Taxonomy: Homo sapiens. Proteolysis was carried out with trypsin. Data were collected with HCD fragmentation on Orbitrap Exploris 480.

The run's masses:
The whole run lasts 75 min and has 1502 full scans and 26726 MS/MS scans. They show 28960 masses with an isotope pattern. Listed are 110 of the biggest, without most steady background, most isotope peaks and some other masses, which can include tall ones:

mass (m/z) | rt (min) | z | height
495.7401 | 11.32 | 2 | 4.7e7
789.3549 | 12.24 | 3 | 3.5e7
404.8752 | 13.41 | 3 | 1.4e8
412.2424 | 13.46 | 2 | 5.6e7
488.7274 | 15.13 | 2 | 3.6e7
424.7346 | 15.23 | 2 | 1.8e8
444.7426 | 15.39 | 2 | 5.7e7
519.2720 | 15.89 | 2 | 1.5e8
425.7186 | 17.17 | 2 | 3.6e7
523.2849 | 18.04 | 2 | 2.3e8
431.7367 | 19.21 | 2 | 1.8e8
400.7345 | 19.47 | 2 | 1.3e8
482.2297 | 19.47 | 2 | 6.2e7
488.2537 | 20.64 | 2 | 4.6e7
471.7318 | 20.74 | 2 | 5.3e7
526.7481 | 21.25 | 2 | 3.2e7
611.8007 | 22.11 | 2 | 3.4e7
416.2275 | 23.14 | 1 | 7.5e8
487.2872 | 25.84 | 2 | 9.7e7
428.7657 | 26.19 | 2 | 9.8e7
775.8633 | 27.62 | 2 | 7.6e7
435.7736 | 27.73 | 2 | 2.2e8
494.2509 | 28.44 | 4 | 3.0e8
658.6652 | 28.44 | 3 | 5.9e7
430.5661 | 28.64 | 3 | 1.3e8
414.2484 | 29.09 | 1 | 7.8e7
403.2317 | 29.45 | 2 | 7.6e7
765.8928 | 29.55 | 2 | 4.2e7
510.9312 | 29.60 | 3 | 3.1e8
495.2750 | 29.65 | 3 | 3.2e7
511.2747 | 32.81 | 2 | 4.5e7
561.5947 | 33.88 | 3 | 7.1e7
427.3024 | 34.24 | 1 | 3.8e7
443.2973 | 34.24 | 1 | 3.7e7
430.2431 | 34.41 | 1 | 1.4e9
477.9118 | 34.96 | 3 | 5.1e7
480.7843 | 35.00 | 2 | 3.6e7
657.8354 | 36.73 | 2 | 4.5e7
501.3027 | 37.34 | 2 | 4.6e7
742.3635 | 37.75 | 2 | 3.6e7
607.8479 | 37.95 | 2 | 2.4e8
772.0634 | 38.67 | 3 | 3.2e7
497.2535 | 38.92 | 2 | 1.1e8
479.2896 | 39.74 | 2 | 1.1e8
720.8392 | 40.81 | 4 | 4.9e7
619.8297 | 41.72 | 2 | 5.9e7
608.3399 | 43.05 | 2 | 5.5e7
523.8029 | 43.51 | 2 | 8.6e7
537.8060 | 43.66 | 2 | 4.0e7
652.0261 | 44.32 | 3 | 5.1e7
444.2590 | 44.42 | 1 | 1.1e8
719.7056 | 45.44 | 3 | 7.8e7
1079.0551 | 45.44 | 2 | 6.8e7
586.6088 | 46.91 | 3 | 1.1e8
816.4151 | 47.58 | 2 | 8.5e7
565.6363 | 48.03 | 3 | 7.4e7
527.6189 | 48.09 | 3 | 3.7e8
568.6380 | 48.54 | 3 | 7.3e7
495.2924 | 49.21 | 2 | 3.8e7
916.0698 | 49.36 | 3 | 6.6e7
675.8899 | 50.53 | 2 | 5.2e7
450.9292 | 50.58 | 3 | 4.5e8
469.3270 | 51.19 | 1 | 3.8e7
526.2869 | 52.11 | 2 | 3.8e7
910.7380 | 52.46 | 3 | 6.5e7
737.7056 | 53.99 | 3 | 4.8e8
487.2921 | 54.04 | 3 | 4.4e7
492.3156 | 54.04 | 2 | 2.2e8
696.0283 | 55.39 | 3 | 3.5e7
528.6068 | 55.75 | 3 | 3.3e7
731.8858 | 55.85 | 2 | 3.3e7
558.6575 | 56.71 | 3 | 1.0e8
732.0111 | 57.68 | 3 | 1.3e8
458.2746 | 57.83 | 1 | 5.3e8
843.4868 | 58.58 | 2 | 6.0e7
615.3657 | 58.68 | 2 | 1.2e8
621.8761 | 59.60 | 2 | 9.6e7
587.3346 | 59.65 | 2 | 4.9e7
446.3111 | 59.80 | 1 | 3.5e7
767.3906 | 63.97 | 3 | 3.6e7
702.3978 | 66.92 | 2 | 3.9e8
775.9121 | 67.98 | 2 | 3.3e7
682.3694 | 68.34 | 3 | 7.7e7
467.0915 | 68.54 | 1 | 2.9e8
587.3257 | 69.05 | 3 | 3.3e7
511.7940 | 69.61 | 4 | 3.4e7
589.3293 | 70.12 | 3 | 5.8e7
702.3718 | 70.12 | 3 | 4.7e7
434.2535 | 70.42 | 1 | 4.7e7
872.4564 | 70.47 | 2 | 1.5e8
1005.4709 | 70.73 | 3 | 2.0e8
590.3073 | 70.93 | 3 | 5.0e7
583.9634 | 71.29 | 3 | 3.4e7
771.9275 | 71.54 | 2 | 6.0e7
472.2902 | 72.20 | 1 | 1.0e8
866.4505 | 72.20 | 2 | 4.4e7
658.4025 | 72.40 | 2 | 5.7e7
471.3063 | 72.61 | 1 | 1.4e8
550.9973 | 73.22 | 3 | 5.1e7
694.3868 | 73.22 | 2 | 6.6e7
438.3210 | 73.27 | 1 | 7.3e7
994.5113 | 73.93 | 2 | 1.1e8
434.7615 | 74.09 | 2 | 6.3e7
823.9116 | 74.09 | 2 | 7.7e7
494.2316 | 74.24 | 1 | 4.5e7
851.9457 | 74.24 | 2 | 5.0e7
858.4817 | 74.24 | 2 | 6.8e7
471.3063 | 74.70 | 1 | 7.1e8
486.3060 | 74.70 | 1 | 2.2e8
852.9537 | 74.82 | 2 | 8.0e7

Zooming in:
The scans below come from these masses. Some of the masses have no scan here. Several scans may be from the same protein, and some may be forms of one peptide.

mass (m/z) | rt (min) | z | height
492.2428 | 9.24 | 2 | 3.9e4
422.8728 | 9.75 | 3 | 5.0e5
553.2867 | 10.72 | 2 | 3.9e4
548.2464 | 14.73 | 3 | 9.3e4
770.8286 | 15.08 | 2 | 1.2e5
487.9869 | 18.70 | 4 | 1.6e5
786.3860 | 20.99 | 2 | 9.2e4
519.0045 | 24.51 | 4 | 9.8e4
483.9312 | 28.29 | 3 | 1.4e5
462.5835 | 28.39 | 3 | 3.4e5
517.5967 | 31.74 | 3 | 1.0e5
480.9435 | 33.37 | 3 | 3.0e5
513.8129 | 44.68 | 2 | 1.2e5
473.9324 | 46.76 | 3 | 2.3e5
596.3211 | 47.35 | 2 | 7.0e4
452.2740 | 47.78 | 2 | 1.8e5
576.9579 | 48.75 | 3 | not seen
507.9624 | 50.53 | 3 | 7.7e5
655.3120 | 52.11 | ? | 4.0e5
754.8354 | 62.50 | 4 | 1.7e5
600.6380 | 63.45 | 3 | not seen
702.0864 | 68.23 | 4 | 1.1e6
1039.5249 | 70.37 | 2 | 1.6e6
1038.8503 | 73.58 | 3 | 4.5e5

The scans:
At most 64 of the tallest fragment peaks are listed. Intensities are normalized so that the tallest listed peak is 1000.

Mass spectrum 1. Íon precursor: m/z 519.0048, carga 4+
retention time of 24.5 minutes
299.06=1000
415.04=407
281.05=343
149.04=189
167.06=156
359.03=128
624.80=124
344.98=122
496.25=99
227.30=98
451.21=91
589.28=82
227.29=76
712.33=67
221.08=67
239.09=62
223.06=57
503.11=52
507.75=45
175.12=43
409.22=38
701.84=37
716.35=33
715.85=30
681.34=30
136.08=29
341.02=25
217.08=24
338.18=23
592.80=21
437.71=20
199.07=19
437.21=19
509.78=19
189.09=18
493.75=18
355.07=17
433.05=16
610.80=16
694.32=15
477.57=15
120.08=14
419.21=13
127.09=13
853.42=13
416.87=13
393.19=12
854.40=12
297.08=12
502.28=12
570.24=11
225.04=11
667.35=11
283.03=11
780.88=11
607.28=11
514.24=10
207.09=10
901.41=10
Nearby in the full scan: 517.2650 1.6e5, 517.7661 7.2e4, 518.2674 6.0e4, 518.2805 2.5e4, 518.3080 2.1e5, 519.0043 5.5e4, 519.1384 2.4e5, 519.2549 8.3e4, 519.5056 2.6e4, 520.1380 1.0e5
Fragment ions: 175.12 = y1, 338.18 = y2, 409.22 = y3, 496.25 = y4, 712.33 = y6, 570.24 = b4, 901.41 = b7, 451.21 = b7^2+, 507.75 = b8^2+, 589.28 = b9^2+, 393.19 = b9^3+, 624.80 = b10^2+, 416.87 = b10^3+, 681.34 = b11^2+, 607.28 = y5-H2O, 694.32 = y6-H2O, 715.85 = b12-H2O^2+, 136.08 = imm. Y, 716.35 = b12-H2O^2+ 13C
Candidate: RHEM[+15.9949]PPHIYAISESAYR [very high, 99%]
Protein: Myosin-10 (MYH10, P35580)

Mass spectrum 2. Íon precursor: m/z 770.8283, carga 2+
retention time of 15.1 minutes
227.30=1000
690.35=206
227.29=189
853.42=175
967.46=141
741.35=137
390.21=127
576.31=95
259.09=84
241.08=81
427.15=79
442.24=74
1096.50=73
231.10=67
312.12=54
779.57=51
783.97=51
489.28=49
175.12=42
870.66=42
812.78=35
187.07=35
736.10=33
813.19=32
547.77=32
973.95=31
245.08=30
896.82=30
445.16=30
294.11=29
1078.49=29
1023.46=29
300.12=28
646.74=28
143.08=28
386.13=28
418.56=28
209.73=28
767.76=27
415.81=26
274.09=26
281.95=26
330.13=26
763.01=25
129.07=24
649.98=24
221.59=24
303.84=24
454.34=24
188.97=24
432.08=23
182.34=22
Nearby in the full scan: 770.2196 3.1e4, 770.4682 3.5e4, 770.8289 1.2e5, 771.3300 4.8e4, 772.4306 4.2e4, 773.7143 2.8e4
Fragment ions: 175.12 = y1, 390.21 = y3, 489.28 = y4, 576.31 = y5, 690.35 = y6, 853.42 = y7, 967.46 = y8, 1096.50 = y9, 259.09 = b2, 330.13 = b3, 445.16 = b4, 1078.49 = y9-H2O, 241.08 = b2-H2O, 312.12 = b3-H2O, 427.15 = b4-H2O, 231.10 = a2
Candidate: EEADENYNSVNTR [very high, 99%]
Protein: Syntaxin-4 (STX4, Q12846)

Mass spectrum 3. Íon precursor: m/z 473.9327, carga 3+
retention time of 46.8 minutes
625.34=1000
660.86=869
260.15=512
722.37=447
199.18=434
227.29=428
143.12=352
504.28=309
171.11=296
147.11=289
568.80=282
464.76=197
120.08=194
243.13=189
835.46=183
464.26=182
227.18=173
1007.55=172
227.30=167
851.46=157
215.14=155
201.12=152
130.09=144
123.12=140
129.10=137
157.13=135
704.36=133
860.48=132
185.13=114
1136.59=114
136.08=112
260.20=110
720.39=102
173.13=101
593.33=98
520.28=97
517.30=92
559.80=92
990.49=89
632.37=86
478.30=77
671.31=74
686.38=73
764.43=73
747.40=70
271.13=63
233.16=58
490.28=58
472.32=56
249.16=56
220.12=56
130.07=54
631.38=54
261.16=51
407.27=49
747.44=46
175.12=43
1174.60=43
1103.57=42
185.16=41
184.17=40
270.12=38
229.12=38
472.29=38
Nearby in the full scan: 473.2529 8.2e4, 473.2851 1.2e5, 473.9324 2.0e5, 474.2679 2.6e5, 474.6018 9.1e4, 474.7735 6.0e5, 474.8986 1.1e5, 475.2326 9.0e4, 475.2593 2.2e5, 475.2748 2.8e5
Fragment ions: 147.11 = y1, 260.20 = y2, 632.37 = y5, 747.40 = y6, 860.48 = y7, 1007.55 = y8, 504.28 = y8^2+, 1136.59 = y9, 568.80 = y9^2+, 625.34 = y10^2+, 660.86 = y11^2+, 171.11 = b2, 129.10 = y1-H2O, 130.09 = y1-NH3, 559.80 = y9-H2O^2+, 143.12 = a2, 157.13 = int. AL-CO, 173.13 = int. SI-CO, 185.13 = int. AL, 201.12 = int. SI, 215.14 = int. LE-CO, 229.12 = int. LD, 233.16 = int. FL-CO, 243.13 = int. LE, 261.16 = int. FL, 120.08 = imm. F
Candidate: VALEFLDRESIK [very high, 99%]
Protein: Filamin-A (FLNA, P21333) (or a close relative)

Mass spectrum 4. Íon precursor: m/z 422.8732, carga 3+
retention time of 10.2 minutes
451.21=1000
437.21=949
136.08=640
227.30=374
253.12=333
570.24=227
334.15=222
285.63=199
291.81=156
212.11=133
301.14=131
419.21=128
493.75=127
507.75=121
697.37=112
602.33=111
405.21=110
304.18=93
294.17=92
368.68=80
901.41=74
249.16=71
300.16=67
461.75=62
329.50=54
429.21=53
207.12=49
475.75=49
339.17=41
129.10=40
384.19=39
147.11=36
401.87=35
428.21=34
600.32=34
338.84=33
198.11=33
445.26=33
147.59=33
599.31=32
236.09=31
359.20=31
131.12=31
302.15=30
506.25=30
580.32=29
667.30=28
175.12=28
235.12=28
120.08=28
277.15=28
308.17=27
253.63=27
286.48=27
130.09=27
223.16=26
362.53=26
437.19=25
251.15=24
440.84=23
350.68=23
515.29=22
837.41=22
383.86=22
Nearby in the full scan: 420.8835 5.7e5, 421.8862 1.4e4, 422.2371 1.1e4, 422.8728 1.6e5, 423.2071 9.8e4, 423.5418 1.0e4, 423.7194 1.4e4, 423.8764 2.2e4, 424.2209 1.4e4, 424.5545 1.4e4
Against scan 1, this peptide measures about 806.39 Da lighter. The peaks in common include that scan's b4, b7, b7^2+ and b8^2+.
Fragment ions: 253.12 = y2, 600.32 = y5, 697.37 = y6, 294.17 = b2, 147.59 = b2^2+, 212.11 = b3^2+, 570.24 = b4, 285.63 = b4^2+, 667.30 = b5, 334.15 = b5^2+, 901.41 = b7, 451.21 = b7^2+, 507.75 = b8^2+, 506.25 = b4-CH4SO, 837.41 = b7-CH4SO, 207.12 = int. PH-CO, 223.16 = int. HI-CO, 235.12 = int. PH, 249.16 = int. IY-CO, 251.15 = int. HI, 277.15 = int. IY, 445.26 = int. PPHI, 136.08 = imm. Y
Candidate: RHEM[+15.9949]PPHIYA [very high, 99%]
Protein: Myosin-10 (MYH10, P35580) (or a close relative)

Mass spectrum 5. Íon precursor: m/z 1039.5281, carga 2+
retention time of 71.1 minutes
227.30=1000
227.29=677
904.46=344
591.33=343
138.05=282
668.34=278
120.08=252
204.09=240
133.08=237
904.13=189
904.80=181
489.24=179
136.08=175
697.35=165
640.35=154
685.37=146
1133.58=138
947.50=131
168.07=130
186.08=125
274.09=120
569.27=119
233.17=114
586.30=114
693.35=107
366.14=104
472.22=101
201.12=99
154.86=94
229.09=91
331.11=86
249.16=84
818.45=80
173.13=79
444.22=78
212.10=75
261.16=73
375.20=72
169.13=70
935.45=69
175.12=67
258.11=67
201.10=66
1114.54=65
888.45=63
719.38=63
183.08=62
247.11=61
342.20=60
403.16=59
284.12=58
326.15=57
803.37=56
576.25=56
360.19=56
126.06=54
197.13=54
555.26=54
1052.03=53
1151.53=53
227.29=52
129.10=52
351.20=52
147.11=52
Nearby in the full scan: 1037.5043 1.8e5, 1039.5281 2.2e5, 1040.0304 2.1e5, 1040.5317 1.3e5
Fragment ions: 175.12 = y1, 591.33 = y5, 719.38 = y6, 818.45 = y7, 947.50 = y8, 1133.58 = y9, 697.35 = y11^2+, 261.16 = b2, 375.20 = b3, 489.24 = b4, 586.30 = b5, 685.37 = b6, 472.22 = b4-NH3, 569.27 = b5-NH3, 668.34 = b6-NH3, 1114.54 = b9-NH3, 233.17 = a2, 326.15 = int. NNP, 360.19 = int. VPY, 576.25 = int. PYWE, 803.37 = int. PYWEVQ, 120.08 = imm. F, 136.08 = imm. Y
Candidate: LFNNPVPYWEVQPATFR [very high, 99%]
Protein: Biglycan (BGN, P21810)

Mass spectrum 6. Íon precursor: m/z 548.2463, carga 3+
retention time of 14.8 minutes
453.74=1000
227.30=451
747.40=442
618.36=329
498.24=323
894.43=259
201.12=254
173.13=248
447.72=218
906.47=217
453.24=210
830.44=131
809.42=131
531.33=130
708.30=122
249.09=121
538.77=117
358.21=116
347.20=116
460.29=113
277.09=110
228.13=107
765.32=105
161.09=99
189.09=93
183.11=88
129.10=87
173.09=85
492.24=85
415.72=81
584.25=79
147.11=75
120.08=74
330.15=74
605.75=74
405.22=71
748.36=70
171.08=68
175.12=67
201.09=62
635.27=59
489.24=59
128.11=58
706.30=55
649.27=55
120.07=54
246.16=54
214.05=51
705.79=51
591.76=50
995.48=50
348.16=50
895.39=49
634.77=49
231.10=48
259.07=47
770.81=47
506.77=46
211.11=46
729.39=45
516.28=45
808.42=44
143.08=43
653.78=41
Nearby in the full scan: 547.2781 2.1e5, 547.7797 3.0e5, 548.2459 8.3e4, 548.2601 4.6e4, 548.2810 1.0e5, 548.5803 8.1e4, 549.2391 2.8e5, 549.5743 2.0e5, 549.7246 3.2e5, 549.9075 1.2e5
Fragment ions: 120.07 = y1, 634.77 = y11^2+, 708.30 = y12^2+, 765.32 = y13^2+, 228.13 = b2, 231.10 = y2-H2O, 211.11 = b2-NH3, 653.78 = b11-NH3^2+, 347.20 = a3, 120.08 = imm. F, 635.27 = y11^2+ 13C
Candidate: LNFSHGTHEYHAET [high, 85%]
Protein: Pyruvate kinase PKM (PKM, P14618)

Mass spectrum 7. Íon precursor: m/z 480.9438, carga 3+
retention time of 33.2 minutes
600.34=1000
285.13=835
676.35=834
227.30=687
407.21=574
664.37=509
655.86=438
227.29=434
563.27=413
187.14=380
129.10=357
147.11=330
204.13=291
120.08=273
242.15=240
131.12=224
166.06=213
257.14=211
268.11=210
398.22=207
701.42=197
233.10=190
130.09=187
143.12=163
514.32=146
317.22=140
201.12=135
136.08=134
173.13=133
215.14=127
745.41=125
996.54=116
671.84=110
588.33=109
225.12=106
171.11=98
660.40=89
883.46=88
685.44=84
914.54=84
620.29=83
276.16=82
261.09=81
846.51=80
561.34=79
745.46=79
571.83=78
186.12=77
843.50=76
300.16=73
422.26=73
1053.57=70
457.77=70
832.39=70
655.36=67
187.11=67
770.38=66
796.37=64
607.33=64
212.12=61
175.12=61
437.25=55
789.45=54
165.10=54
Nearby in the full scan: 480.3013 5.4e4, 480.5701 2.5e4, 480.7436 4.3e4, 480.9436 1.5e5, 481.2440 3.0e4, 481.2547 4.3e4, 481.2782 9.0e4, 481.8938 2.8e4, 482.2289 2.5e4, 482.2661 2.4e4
Fragment ions: 147.11 = y1, 204.13 = y2, 317.22 = y3, 843.50 = y8, 422.26 = y8^2+, 914.54 = y9, 457.77 = y9^2+, 514.32 = y10^2+, 571.83 = y11^2+, 600.34 = y12^2+, 664.37 = y13^2+, 242.15 = b2, 129.10 = y1-H2O, 130.09 = y1-NH3, 186.12 = y2-H2O, 187.11 = y2-NH3, 655.36 = y13-H2O^2+, 655.86 = y13-NH3^2+, 225.12 = b2-NH3
Candidate: IQGDLAGRAEILGK [very high, 99%]
Protein: Junctional adhesion molecule C (JAM3, Q9BX67)
Likely interfering peptide: GLEVTITAR [z=2] - 171.11 = b2, 175.12 = y1, 300.16 = b3, 561.34 = y5, 660.40 = y6, 789.45 = y7

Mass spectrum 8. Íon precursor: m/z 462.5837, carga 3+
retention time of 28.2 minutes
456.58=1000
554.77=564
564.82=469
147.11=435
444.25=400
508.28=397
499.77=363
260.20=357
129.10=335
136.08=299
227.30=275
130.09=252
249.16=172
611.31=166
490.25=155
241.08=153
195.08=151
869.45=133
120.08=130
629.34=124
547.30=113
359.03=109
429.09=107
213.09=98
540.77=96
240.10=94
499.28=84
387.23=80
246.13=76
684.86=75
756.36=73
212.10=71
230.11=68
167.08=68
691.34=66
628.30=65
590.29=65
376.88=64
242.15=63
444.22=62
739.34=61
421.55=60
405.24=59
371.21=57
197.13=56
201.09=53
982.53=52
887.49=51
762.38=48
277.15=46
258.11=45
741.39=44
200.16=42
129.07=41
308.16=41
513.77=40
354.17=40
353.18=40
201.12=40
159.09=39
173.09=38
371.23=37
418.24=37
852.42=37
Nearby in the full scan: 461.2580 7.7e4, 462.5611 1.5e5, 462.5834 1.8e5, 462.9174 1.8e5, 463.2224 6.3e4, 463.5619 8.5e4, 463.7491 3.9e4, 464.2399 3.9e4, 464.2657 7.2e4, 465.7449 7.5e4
Fragment ions: 147.11 = y1, 260.20 = y2, 387.23 = y6^2+, 887.49 = y7, 444.25 = y7^2+, 508.28 = y8^2+, 564.82 = y9^2+, 376.88 = y9^3+, 629.34 = y10^2+, 258.11 = b2, 129.10 = y1-H2O, 130.09 = y1-NH3, 371.23 = y3-H2O, 499.28 = y8-H2O^2+, 499.77 = y8-NH3^2+, 240.10 = b2-H2O, 241.08 = b2-NH3, 353.18 = b3-H2O, 354.17 = b3-NH3, 490.25 = b8-H2O^2+, 554.77 = b9-H2O^2+, 611.31 = b10-H2O^2+, 230.11 = a2, 456.58 = p-H2O^3+, 242.15 = int. LQ
Candidate: QELQNLRDEIK [very high, 99%]
Protein: Syntaxin-4 (STX4, Q12846)

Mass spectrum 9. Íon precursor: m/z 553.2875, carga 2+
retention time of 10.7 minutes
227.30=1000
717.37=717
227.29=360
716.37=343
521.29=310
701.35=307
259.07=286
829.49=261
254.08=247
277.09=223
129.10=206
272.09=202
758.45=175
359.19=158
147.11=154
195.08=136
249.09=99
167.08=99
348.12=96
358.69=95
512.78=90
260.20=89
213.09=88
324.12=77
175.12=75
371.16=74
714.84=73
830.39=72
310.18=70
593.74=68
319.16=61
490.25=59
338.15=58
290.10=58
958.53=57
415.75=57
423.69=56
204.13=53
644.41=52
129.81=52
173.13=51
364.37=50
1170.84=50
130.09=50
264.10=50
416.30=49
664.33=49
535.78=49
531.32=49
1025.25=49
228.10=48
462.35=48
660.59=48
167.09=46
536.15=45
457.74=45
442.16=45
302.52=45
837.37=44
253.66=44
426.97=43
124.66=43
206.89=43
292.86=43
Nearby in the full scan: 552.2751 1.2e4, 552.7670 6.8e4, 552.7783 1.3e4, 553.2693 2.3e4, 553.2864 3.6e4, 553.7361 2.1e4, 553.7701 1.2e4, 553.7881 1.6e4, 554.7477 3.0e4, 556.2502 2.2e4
Fragment ions: 147.11 = y1, 260.20 = y2, 416.30 = y3, 531.32 = y4, 644.41 = y5, 758.45 = y6, 829.49 = y7, 958.53 = y8, 277.09 = b2, 348.12 = b3, 423.69 = b7^2+, 129.10 = y1-H2O, 130.09 = y1-NH3, 213.09 = b2-CH4SO, 259.07 = b2-H2O, 249.09 = a2, 521.29 = p-CH4SO^2+
Candidate: M[+15.9949]EANIDRIK [very high, 99%]
Protein: Guanine nucleotide-binding protein G(I)/G(S)/G(O) subunit gamma-2 (GNG2, P59768)

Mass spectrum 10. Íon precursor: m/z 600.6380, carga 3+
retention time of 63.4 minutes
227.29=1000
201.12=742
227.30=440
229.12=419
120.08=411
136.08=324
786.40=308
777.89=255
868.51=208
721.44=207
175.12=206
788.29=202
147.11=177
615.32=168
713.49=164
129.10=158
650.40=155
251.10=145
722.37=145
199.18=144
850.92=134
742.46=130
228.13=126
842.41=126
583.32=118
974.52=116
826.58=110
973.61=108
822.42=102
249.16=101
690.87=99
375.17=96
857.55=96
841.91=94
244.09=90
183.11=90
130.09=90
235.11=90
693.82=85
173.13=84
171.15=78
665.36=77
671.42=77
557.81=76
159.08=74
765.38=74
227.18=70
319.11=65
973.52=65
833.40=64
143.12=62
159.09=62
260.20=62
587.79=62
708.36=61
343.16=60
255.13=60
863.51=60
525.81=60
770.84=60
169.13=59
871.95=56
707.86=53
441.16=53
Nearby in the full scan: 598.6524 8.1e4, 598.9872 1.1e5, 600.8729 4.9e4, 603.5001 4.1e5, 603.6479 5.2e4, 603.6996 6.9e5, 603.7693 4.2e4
Fragment ions: 147.11 = y1, 650.40 = y5, 721.44 = y6, 868.51 = y7, 557.81 = y9^2+, 615.32 = y10^2+, 722.37 = y12^2+, 786.40 = y13^2+, 850.92 = y14^2+, 229.12 = b2, 129.10 = y1-H2O, 130.09 = y1-NH3, 525.81 = y9-CH4SO^2+, 583.32 = y10-CH4SO^2+, 777.89 = y13-NH3^2+, 841.91 = y14-H2O^2+, 842.41 = y14-NH3^2+, 201.12 = a2, 343.16 = int. QDV, 120.08 = imm. F
Candidate: VEQDVDM[+15.9949]VFASFIRK [very high, 99%]
Protein: Pyruvate kinase PKM (PKM, P14618)

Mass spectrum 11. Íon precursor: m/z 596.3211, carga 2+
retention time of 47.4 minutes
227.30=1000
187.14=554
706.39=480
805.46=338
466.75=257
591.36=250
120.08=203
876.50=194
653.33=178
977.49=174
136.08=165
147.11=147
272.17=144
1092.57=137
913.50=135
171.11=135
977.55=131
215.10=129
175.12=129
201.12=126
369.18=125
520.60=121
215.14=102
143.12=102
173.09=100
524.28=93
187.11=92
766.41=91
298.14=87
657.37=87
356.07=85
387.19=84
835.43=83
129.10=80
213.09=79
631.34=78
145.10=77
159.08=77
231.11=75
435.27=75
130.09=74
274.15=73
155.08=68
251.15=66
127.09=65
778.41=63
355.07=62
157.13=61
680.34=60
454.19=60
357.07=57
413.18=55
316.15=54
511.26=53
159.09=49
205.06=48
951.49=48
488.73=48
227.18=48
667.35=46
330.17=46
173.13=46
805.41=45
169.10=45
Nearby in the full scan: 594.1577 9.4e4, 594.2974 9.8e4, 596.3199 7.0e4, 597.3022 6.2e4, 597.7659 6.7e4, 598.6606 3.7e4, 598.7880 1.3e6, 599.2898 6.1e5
Fragment ions: 175.12 = y1, 435.27 = y3, 591.36 = y5, 706.39 = y6, 805.46 = y7, 876.50 = y8, 1092.57 = y10, 215.10 = b2, 316.15 = b3, 387.19 = b4, 298.14 = b3-H2O, 369.18 = b4-H2O, 187.11 = a2, 120.08 = imm. F
Candidate: VDTAVDGVFIR [very high, 99%]
Protein: Inter-alpha-trypsin inhibitor heavy chain H1 (ITIH1, P19827)

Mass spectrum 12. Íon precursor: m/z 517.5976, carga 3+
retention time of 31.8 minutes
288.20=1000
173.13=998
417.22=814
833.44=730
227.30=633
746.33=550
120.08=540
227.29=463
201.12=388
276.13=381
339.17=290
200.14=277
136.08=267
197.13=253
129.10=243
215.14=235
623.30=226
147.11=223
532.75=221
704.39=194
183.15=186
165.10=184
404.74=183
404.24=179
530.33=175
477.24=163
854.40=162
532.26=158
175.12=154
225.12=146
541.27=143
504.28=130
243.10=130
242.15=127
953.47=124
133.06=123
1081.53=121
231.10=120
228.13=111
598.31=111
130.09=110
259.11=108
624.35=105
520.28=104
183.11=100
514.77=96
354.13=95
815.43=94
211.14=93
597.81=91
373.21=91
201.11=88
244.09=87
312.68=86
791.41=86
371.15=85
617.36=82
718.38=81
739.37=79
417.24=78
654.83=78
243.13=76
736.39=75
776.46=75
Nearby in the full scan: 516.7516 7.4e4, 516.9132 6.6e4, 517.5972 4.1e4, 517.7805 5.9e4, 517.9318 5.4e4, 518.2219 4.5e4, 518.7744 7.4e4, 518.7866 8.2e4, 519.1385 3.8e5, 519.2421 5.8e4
Fragment ions: 147.11 = y1, 624.35 = y5, 312.68 = y5^2+, 739.37 = y6, 854.40 = y7, 953.47 = y8, 477.24 = y8^2+, 1081.53 = y9, 541.27 = y9^2+, 597.81 = y10^2+, 654.83 = y11^2+, 243.13 = b2, 129.10 = y1-H2O, 130.09 = y1-NH3, 532.26 = y9-H2O^2+, 532.75 = y9-NH3^2+, 225.12 = b2-H2O, 339.17 = b3-H2O, 215.14 = a2, 136.08 = imm. Y, 598.31 = y10^2+ 13C
Candidate: ELNIQVDDSYARK [very high, 99%]
Protein: 1-phosphatidylinositol 4,5-bisphosphate phosphodiesterase delta-1 (PLCD1, P51178)

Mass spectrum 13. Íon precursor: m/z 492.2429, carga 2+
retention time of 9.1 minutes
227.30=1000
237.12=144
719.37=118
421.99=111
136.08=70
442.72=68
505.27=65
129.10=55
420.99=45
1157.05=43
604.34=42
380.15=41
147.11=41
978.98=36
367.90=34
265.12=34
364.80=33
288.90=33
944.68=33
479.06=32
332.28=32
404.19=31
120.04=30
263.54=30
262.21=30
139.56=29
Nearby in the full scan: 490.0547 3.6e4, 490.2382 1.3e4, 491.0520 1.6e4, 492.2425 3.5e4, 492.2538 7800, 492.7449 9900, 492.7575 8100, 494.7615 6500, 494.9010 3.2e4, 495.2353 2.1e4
Fragment ions: 147.11 = y1, 505.27 = y4, 604.34 = y5, 719.37 = y6, 265.12 = b2, 380.15 = b3, 129.10 = y1-H2O, 237.12 = a2, 136.08 = imm. Y
Candidate: TYDVSRDK [very high, 98%]
Protein: Inter-alpha-trypsin inhibitor heavy chain H1 (ITIH1, P19827)

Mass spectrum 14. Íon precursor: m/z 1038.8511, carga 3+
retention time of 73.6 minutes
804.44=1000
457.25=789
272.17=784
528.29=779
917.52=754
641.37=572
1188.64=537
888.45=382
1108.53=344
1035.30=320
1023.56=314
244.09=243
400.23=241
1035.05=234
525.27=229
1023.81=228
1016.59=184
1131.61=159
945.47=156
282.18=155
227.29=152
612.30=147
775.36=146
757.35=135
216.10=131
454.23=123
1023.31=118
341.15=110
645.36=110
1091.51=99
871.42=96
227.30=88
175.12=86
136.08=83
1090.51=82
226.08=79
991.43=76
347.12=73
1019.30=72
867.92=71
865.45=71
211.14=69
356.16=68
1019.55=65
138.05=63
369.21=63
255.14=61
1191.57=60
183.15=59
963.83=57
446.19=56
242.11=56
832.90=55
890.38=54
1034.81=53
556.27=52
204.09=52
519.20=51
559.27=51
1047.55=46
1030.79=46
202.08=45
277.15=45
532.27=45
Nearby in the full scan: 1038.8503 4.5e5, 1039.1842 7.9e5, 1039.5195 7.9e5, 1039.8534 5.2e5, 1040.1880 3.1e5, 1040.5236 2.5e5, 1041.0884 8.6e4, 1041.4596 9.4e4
Fragment ions: 175.12 = y1, 272.17 = y2, 400.23 = y3, 457.25 = y4, 528.29 = y5, 641.37 = y6, 804.44 = y7, 917.52 = y8, 1016.59 = y9, 1131.61 = y10, 1188.64 = y11, 244.09 = b2, 341.15 = b3, 454.23 = b4, 525.27 = b5, 612.30 = b6, 775.36 = b7, 888.45 = b8, 945.47 = b9, 1108.53 = b10, 255.14 = y2-NH3, 226.08 = b2-H2O, 757.35 = b7-H2O, 871.42 = b8-NH3, 1091.51 = b10-NH3, 1191.57 = b11-H2O, 216.10 = a2, 183.15 = int. PL-CO, 202.08 = int. NS, 211.14 = int. PL, 277.15 = int. YL, 282.18 = int. PLA, 347.12 = int. SSGD, 369.21 = int. PLAS, 532.27 = int. PLASY, 645.36 = int. PLASYL, 136.08 = imm. Y
Candidate: NEPLASYLGYTVNSATASSGDVLYIAGQPR [very high, 99%]
Protein: Integrin alpha-1 (ITGA1, P56199)

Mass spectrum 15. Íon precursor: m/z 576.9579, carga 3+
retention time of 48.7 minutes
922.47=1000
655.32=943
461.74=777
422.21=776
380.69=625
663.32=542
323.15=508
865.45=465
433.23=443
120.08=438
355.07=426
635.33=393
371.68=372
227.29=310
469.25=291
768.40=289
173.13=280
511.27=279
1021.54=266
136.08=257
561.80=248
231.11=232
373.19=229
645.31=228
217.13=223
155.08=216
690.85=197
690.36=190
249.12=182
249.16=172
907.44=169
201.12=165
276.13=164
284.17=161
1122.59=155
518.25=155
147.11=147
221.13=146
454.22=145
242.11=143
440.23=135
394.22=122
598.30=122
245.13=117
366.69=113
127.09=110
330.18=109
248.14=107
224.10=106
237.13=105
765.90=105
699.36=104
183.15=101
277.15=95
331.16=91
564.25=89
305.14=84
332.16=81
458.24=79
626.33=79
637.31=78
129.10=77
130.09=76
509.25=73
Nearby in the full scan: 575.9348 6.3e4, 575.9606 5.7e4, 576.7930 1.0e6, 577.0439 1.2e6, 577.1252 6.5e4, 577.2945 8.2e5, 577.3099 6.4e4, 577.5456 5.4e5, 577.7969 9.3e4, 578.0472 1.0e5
Fragment ions: 147.11 = y1, 284.17 = y2, 469.25 = y5, 598.30 = y6, 655.32 = y7, 768.40 = y8, 865.45 = y9, 433.23 = y9^2+, 922.47 = y10, 461.74 = y10^2+, 1021.54 = y11, 511.27 = y11^2+, 1122.59 = y12, 561.80 = y12^2+, 635.33 = y13^2+, 699.36 = y14^2+, 332.16 = b3, 129.10 = y1-H2O, 130.09 = y1-NH3, 394.22 = y4-H2O, 637.31 = y7-H2O, 626.33 = y13-H2O^2+, 690.36 = y14-H2O^2+, 690.85 = y14-NH3^2+, 127.09 = int. GP-CO, 155.08 = int. GP, 173.13 = int. TV-CO, 201.12 = int. TV, 217.13 = int. PF-CO, 221.13 = int. FT-CO, 231.11 = int. FT-H2O, 245.13 = int. PF, 248.14 = int. FQ-CO, 249.12 = int. FT, 276.13 = int. FQ, 323.15 = int. GGAH, 373.19 = int. PFQ, 120.08 = imm. F
Candidate: SPFQFTVGPLGEGGAHK [high, 90%]
Protein: Filamin-A (FLNA, P21333) (or a close relative)

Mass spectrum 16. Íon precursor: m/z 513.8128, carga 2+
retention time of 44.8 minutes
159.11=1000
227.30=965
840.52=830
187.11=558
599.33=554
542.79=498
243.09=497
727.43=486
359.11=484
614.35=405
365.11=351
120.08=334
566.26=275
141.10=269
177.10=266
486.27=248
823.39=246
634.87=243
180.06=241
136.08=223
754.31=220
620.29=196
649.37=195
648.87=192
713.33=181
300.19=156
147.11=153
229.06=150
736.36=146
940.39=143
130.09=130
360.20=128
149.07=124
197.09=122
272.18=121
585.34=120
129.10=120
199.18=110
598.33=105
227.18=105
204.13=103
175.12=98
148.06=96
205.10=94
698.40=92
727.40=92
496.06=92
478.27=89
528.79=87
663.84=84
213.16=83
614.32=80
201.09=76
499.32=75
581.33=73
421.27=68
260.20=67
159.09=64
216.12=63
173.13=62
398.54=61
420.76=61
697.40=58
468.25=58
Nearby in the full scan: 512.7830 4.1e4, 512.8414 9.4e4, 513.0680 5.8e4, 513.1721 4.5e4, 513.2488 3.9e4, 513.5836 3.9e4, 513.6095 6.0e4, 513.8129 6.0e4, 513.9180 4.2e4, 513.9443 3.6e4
Fragment ions: none made
Candidate: unknown

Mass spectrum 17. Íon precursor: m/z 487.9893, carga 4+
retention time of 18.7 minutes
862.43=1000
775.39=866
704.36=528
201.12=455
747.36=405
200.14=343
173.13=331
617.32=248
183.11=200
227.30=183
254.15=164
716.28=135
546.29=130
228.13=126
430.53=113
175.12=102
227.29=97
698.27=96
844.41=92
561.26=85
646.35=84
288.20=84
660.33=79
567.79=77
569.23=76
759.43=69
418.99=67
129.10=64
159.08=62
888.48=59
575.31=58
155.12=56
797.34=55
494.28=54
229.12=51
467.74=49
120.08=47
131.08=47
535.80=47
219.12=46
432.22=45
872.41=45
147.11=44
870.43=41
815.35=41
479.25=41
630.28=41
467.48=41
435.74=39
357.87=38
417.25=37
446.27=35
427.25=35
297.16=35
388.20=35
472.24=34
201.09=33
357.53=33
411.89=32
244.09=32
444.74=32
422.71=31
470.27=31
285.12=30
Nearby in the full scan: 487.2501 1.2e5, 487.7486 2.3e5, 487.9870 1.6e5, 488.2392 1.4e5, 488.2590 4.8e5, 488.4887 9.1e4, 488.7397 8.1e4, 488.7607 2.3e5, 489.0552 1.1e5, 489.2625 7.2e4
Fragment ions: 147.11 = y1, 446.27 = y4, 575.31 = y5, 646.35 = y6, 759.43 = y7, 888.48 = y8, 444.74 = y8^2+, 494.28 = y9^2+, 567.79 = y10^2+, 617.32 = y11^2+, 411.89 = y11^3+, 716.28 = b6, 815.35 = b7, 129.10 = y1-H2O, 435.74 = y8-H2O^2+, 535.80 = y10-CH4SO^2+, 569.23 = b5-H2O, 285.12 = b5-H2O^2+, 698.27 = b6-H2O, 797.34 = b7-H2O
Candidate: EERGDEVM[+15.9949]VELAENGKK [very high, 99%]
Protein: Myosin-10 (MYH10, P35580)
Likely interfering peptide: ISASAEELR [z=2] - 175.12 = y1, 201.12 = b2, 288.20 = y2, 417.25 = y3, 546.29 = y4, 704.36 = y6, 775.39 = y7, 862.43 = y8

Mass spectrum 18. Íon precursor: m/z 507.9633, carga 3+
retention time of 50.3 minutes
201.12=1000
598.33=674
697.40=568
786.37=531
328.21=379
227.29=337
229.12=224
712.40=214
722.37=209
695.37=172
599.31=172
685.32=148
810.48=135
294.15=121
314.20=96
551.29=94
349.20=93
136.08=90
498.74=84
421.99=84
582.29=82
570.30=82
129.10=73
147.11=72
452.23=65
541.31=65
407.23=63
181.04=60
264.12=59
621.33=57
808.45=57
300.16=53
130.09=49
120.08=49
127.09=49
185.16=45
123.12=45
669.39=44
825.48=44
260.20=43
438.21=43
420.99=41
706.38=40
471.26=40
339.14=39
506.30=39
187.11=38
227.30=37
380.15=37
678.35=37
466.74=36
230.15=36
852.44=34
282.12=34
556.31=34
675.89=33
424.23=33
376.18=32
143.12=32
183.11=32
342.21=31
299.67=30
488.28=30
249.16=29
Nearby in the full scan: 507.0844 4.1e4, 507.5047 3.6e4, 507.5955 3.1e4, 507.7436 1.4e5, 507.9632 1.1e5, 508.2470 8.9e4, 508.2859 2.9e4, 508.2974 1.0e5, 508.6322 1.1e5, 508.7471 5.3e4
Fragment ions: 147.11 = y1, 598.33 = y5, 299.67 = y5^2+, 697.40 = y6, 349.20 = y6^2+, 810.48 = y7, 229.12 = b2, 599.31 = b6, 300.16 = b6^2+, 712.40 = b7, 825.48 = b8, 129.10 = y1-H2O, 130.09 = y1-NH3, 582.29 = b6-NH3, 695.37 = b7-NH3, 808.45 = b8-NH3, 201.12 = a2, 452.23 = int. HSLN
Candidate: DIGAKNILVHSLNK [high, 90%]
Protein: Protein strawberry notch homolog 1 (SBNO1, A3KN83)

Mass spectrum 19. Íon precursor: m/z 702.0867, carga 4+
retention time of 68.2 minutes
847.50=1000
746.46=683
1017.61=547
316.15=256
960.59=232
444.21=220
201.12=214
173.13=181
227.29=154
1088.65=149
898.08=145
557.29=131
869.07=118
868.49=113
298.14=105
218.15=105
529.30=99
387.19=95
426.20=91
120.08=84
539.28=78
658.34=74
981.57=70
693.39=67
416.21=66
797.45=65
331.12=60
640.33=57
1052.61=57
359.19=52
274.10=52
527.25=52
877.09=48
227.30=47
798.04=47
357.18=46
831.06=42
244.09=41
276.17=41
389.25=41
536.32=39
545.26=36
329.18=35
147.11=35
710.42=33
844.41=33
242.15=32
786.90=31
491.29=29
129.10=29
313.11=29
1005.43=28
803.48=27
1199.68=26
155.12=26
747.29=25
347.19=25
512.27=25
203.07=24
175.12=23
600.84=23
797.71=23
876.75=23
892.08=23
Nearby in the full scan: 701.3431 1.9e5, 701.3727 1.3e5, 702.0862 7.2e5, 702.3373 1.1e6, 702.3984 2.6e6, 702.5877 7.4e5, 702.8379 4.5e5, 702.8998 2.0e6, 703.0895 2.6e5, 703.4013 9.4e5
Fragment ions: 147.11 = y1, 218.15 = y2, 347.19 = y3, 710.42 = y6, 797.45 = y7, 868.49 = y8, 981.57 = y9, 491.29 = y9^2+, 1052.61 = y10, 1199.68 = y11, 786.90 = y14^2+, 844.41 = y15^2+, 797.71 = y21^3+, 869.07 = y23^3+, 898.08 = y24^3+, 201.12 = b2, 316.15 = b3, 1005.43 = b9, 129.10 = y1-H2O, 329.18 = y3-H2O, 693.39 = y6-NH3, 298.14 = b3-H2O, 173.13 = a2, 120.08 = imm. F, 798.04 = y21^3+ 13C
Candidate: LSDVDRDGM[+15.9949]LDDEEFALASHLIEAK [very high, 99%]
Protein: EH domain-containing protein 2 (EHD2, Q9NZN4)
Likely interfering peptide: LSDAGITPLFLTR [z=2] - 175.12 = y1, 276.17 = y2, 387.19 = b4, 389.25 = y3, 444.21 = b5, 536.32 = y4, 557.29 = b6, 658.34 = b7, 746.46 = y6, 847.50 = y7, 960.59 = y8, 1017.61 = y9, 1088.65 = y10

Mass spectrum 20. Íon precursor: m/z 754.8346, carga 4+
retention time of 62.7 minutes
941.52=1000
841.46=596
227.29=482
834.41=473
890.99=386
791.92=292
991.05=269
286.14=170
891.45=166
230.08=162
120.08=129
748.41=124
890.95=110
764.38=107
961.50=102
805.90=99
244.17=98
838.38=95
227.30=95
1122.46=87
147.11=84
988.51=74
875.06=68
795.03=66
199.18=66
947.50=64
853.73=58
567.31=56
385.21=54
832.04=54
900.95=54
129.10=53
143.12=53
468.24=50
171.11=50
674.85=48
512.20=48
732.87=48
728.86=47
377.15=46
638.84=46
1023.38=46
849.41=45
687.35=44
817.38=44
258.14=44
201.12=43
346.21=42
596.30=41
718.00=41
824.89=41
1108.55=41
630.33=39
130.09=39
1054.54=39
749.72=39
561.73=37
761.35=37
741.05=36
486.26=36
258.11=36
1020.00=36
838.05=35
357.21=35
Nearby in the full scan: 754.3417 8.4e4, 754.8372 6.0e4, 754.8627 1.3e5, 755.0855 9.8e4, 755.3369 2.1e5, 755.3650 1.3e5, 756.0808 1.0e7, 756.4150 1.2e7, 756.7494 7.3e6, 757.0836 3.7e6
Fragment ions: 147.11 = y1, 761.35 = y19^3+, 795.03 = y20^3+, 838.05 = y21^3+, 230.08 = b2, 377.15 = b3, 129.10 = y1-H2O, 130.09 = y1-NH3, 120.08 = imm. F, 838.38 = y21^3+ 13C
Candidate: DNFQETMEAMHIM[+31.9898]GFSHEEILSM[+15.9949]LK [very low, 10%]; alternatively DNFQETM[+31.9898]EAMHIMGFSHEEILSM[+15.9949]LK [very low, 10%]; alternatively DNFQETMEAM[+31.9898]HIMGFSHEEILSM[+15.9949]LK [very low, 5%]; alternatively DNFQETMEAM[+31.9898]HIM[+15.9949]GFSHEEILSMLK [very low, 5%]
The doubt is over which residue is modified.
Protein: Myosin-10 (MYH10, P35580), if the peptide is right

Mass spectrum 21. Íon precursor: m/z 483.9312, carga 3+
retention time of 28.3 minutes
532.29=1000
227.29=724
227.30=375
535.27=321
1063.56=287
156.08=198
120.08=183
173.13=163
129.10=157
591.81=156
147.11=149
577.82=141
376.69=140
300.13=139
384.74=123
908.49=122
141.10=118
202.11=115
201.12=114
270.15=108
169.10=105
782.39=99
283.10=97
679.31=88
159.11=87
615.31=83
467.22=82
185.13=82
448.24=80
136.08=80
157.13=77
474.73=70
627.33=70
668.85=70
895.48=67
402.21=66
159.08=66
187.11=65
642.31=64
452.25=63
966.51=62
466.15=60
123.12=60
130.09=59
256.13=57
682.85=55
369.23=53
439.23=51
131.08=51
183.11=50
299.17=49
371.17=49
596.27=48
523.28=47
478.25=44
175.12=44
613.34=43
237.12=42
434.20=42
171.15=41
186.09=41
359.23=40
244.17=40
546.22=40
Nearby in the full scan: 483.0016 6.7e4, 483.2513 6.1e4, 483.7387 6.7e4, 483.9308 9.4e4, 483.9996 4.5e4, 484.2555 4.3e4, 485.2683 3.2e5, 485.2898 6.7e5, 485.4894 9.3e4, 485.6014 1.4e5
Fragment ions: 156.08 = y1, 782.39 = y6, 895.48 = y7, 448.24 = y7^2+, 966.51 = y8, 1063.56 = y9, 532.29 = y9^2+, 668.85 = y12^2+, 201.12 = b2, 523.28 = y9-H2O^2+, 183.11 = b2-H2O, 270.15 = b3-H2O, 173.13 = a2, 478.25 = p-NH3^3+, 299.17 = int. AIN
Candidate: ISSVPAINNRLEH [very high, 99%]
Protein: Prolargin (PRELP, P51888)

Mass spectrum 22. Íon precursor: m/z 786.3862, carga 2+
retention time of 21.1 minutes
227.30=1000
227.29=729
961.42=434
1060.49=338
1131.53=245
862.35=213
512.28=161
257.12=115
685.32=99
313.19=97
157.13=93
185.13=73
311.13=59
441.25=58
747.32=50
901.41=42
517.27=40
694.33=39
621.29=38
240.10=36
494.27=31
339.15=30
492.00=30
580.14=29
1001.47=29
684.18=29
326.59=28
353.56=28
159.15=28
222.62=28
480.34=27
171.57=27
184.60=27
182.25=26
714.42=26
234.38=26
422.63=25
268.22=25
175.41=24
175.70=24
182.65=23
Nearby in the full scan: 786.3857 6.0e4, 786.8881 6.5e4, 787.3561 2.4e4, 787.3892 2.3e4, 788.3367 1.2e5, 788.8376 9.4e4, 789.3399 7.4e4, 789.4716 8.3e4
Fragment ions: 517.27 = y5, 747.32 = y7, 862.35 = y8, 961.42 = y9, 1060.49 = y10, 1131.53 = y11, 694.33 = y13^2+, 185.13 = b2, 313.19 = b3, 441.25 = b4, 512.28 = b5, 621.29 = y12-H2O^2+, 685.32 = y13-H2O^2+, 494.27 = b5-H2O, 157.13 = a2, 257.12 = int. QQ
Candidate: ALQQAVVDDDANNAK [very high, 99%]
Protein: CD81 antigen (CD81, P60033)

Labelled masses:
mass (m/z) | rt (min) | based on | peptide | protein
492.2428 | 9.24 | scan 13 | TYDVSRDK | ITIH1
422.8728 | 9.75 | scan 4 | RHEM[+15.9949]PPHIYA | MYH10 (or a close relative)
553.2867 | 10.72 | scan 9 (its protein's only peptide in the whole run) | M[+15.9949]EANIDRIK | GNG2 (rests on one peptide)
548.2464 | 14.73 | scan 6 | LNFSHGTHEYHAET | PKM
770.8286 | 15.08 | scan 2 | EEADENYNSVNTR | STX4
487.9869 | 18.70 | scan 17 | EERGDEVM[+15.9949]VELAENGKK | MYH10
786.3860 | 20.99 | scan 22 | ALQQAVVDDDANNAK | CD81
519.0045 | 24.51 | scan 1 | RHEM[+15.9949]PPHIYAISESAYR | MYH10
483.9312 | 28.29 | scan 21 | ISSVPAINNRLEH | PRELP
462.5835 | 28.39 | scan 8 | QELQNLRDEIK | STX4
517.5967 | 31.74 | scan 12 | ELNIQVDDSYARK | PLCD1
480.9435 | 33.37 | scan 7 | IQGDLAGRAEILGK | JAM3
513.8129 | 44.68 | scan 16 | not assigned | -
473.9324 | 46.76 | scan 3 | VALEFLDRESIK | FLNA (or a close relative)
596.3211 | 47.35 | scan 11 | VDTAVDGVFIR | ITIH1
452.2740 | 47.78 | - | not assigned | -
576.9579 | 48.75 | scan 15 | SPFQFTVGPLGEGGAHK | FLNA (or a close relative)
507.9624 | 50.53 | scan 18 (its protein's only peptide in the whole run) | DIGAKNILVHSLNK | SBNO1 (rests on one peptide)
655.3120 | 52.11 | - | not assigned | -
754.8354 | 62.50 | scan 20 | DNFQETMEAMHIM[+31.9898]GFSHEEILSM[+15.9949]LK (only a guess) | MYH10, if the peptide is right
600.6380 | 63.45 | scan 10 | VEQDVDM[+15.9949]VFASFIRK | PKM
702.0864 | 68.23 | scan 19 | LSDVDRDGM[+15.9949]LDDEEFALASHLIEAK | EHD2
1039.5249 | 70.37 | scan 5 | LFNNPVPYWEVQPATFR | BGN
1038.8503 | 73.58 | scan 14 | NEPLASYLGYTVNSATASSGDVLYIAGQPR | ITGA1

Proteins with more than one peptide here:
- Scans 1, 4 and 17: 3 peptides of Myosin-10 (MYH10, P35580). These scans cover residues 52-68 and 147-163 of its 1976 residues. 1 of the peptides could also come from a close relative. Scan 20 may belong here too.
- Scans 2 and 8: 2 peptides of Syntaxin-4 (STX4, Q12846). These scans cover residues 81-91 and 109-121 of its 297 residues.
- Scans 3 and 15: 2 peptides of Filamin-A (FLNA, P21333). These scans cover residues 109-120 and 2224-2240 of its 2647 residues. Each could also come from a close relative.
- Scans 6 and 10: 2 peptides of Pyruvate kinase PKM (PKM, P14618). These scans cover residues 74-87 and 233-247 of its 531 residues.
- Scans 11 and 13: 2 peptides of Inter-alpha-trypsin inhibitor heavy chain H1 (ITIH1, P19827). These scans cover residues 44-54 and 259-266 of its 911 residues.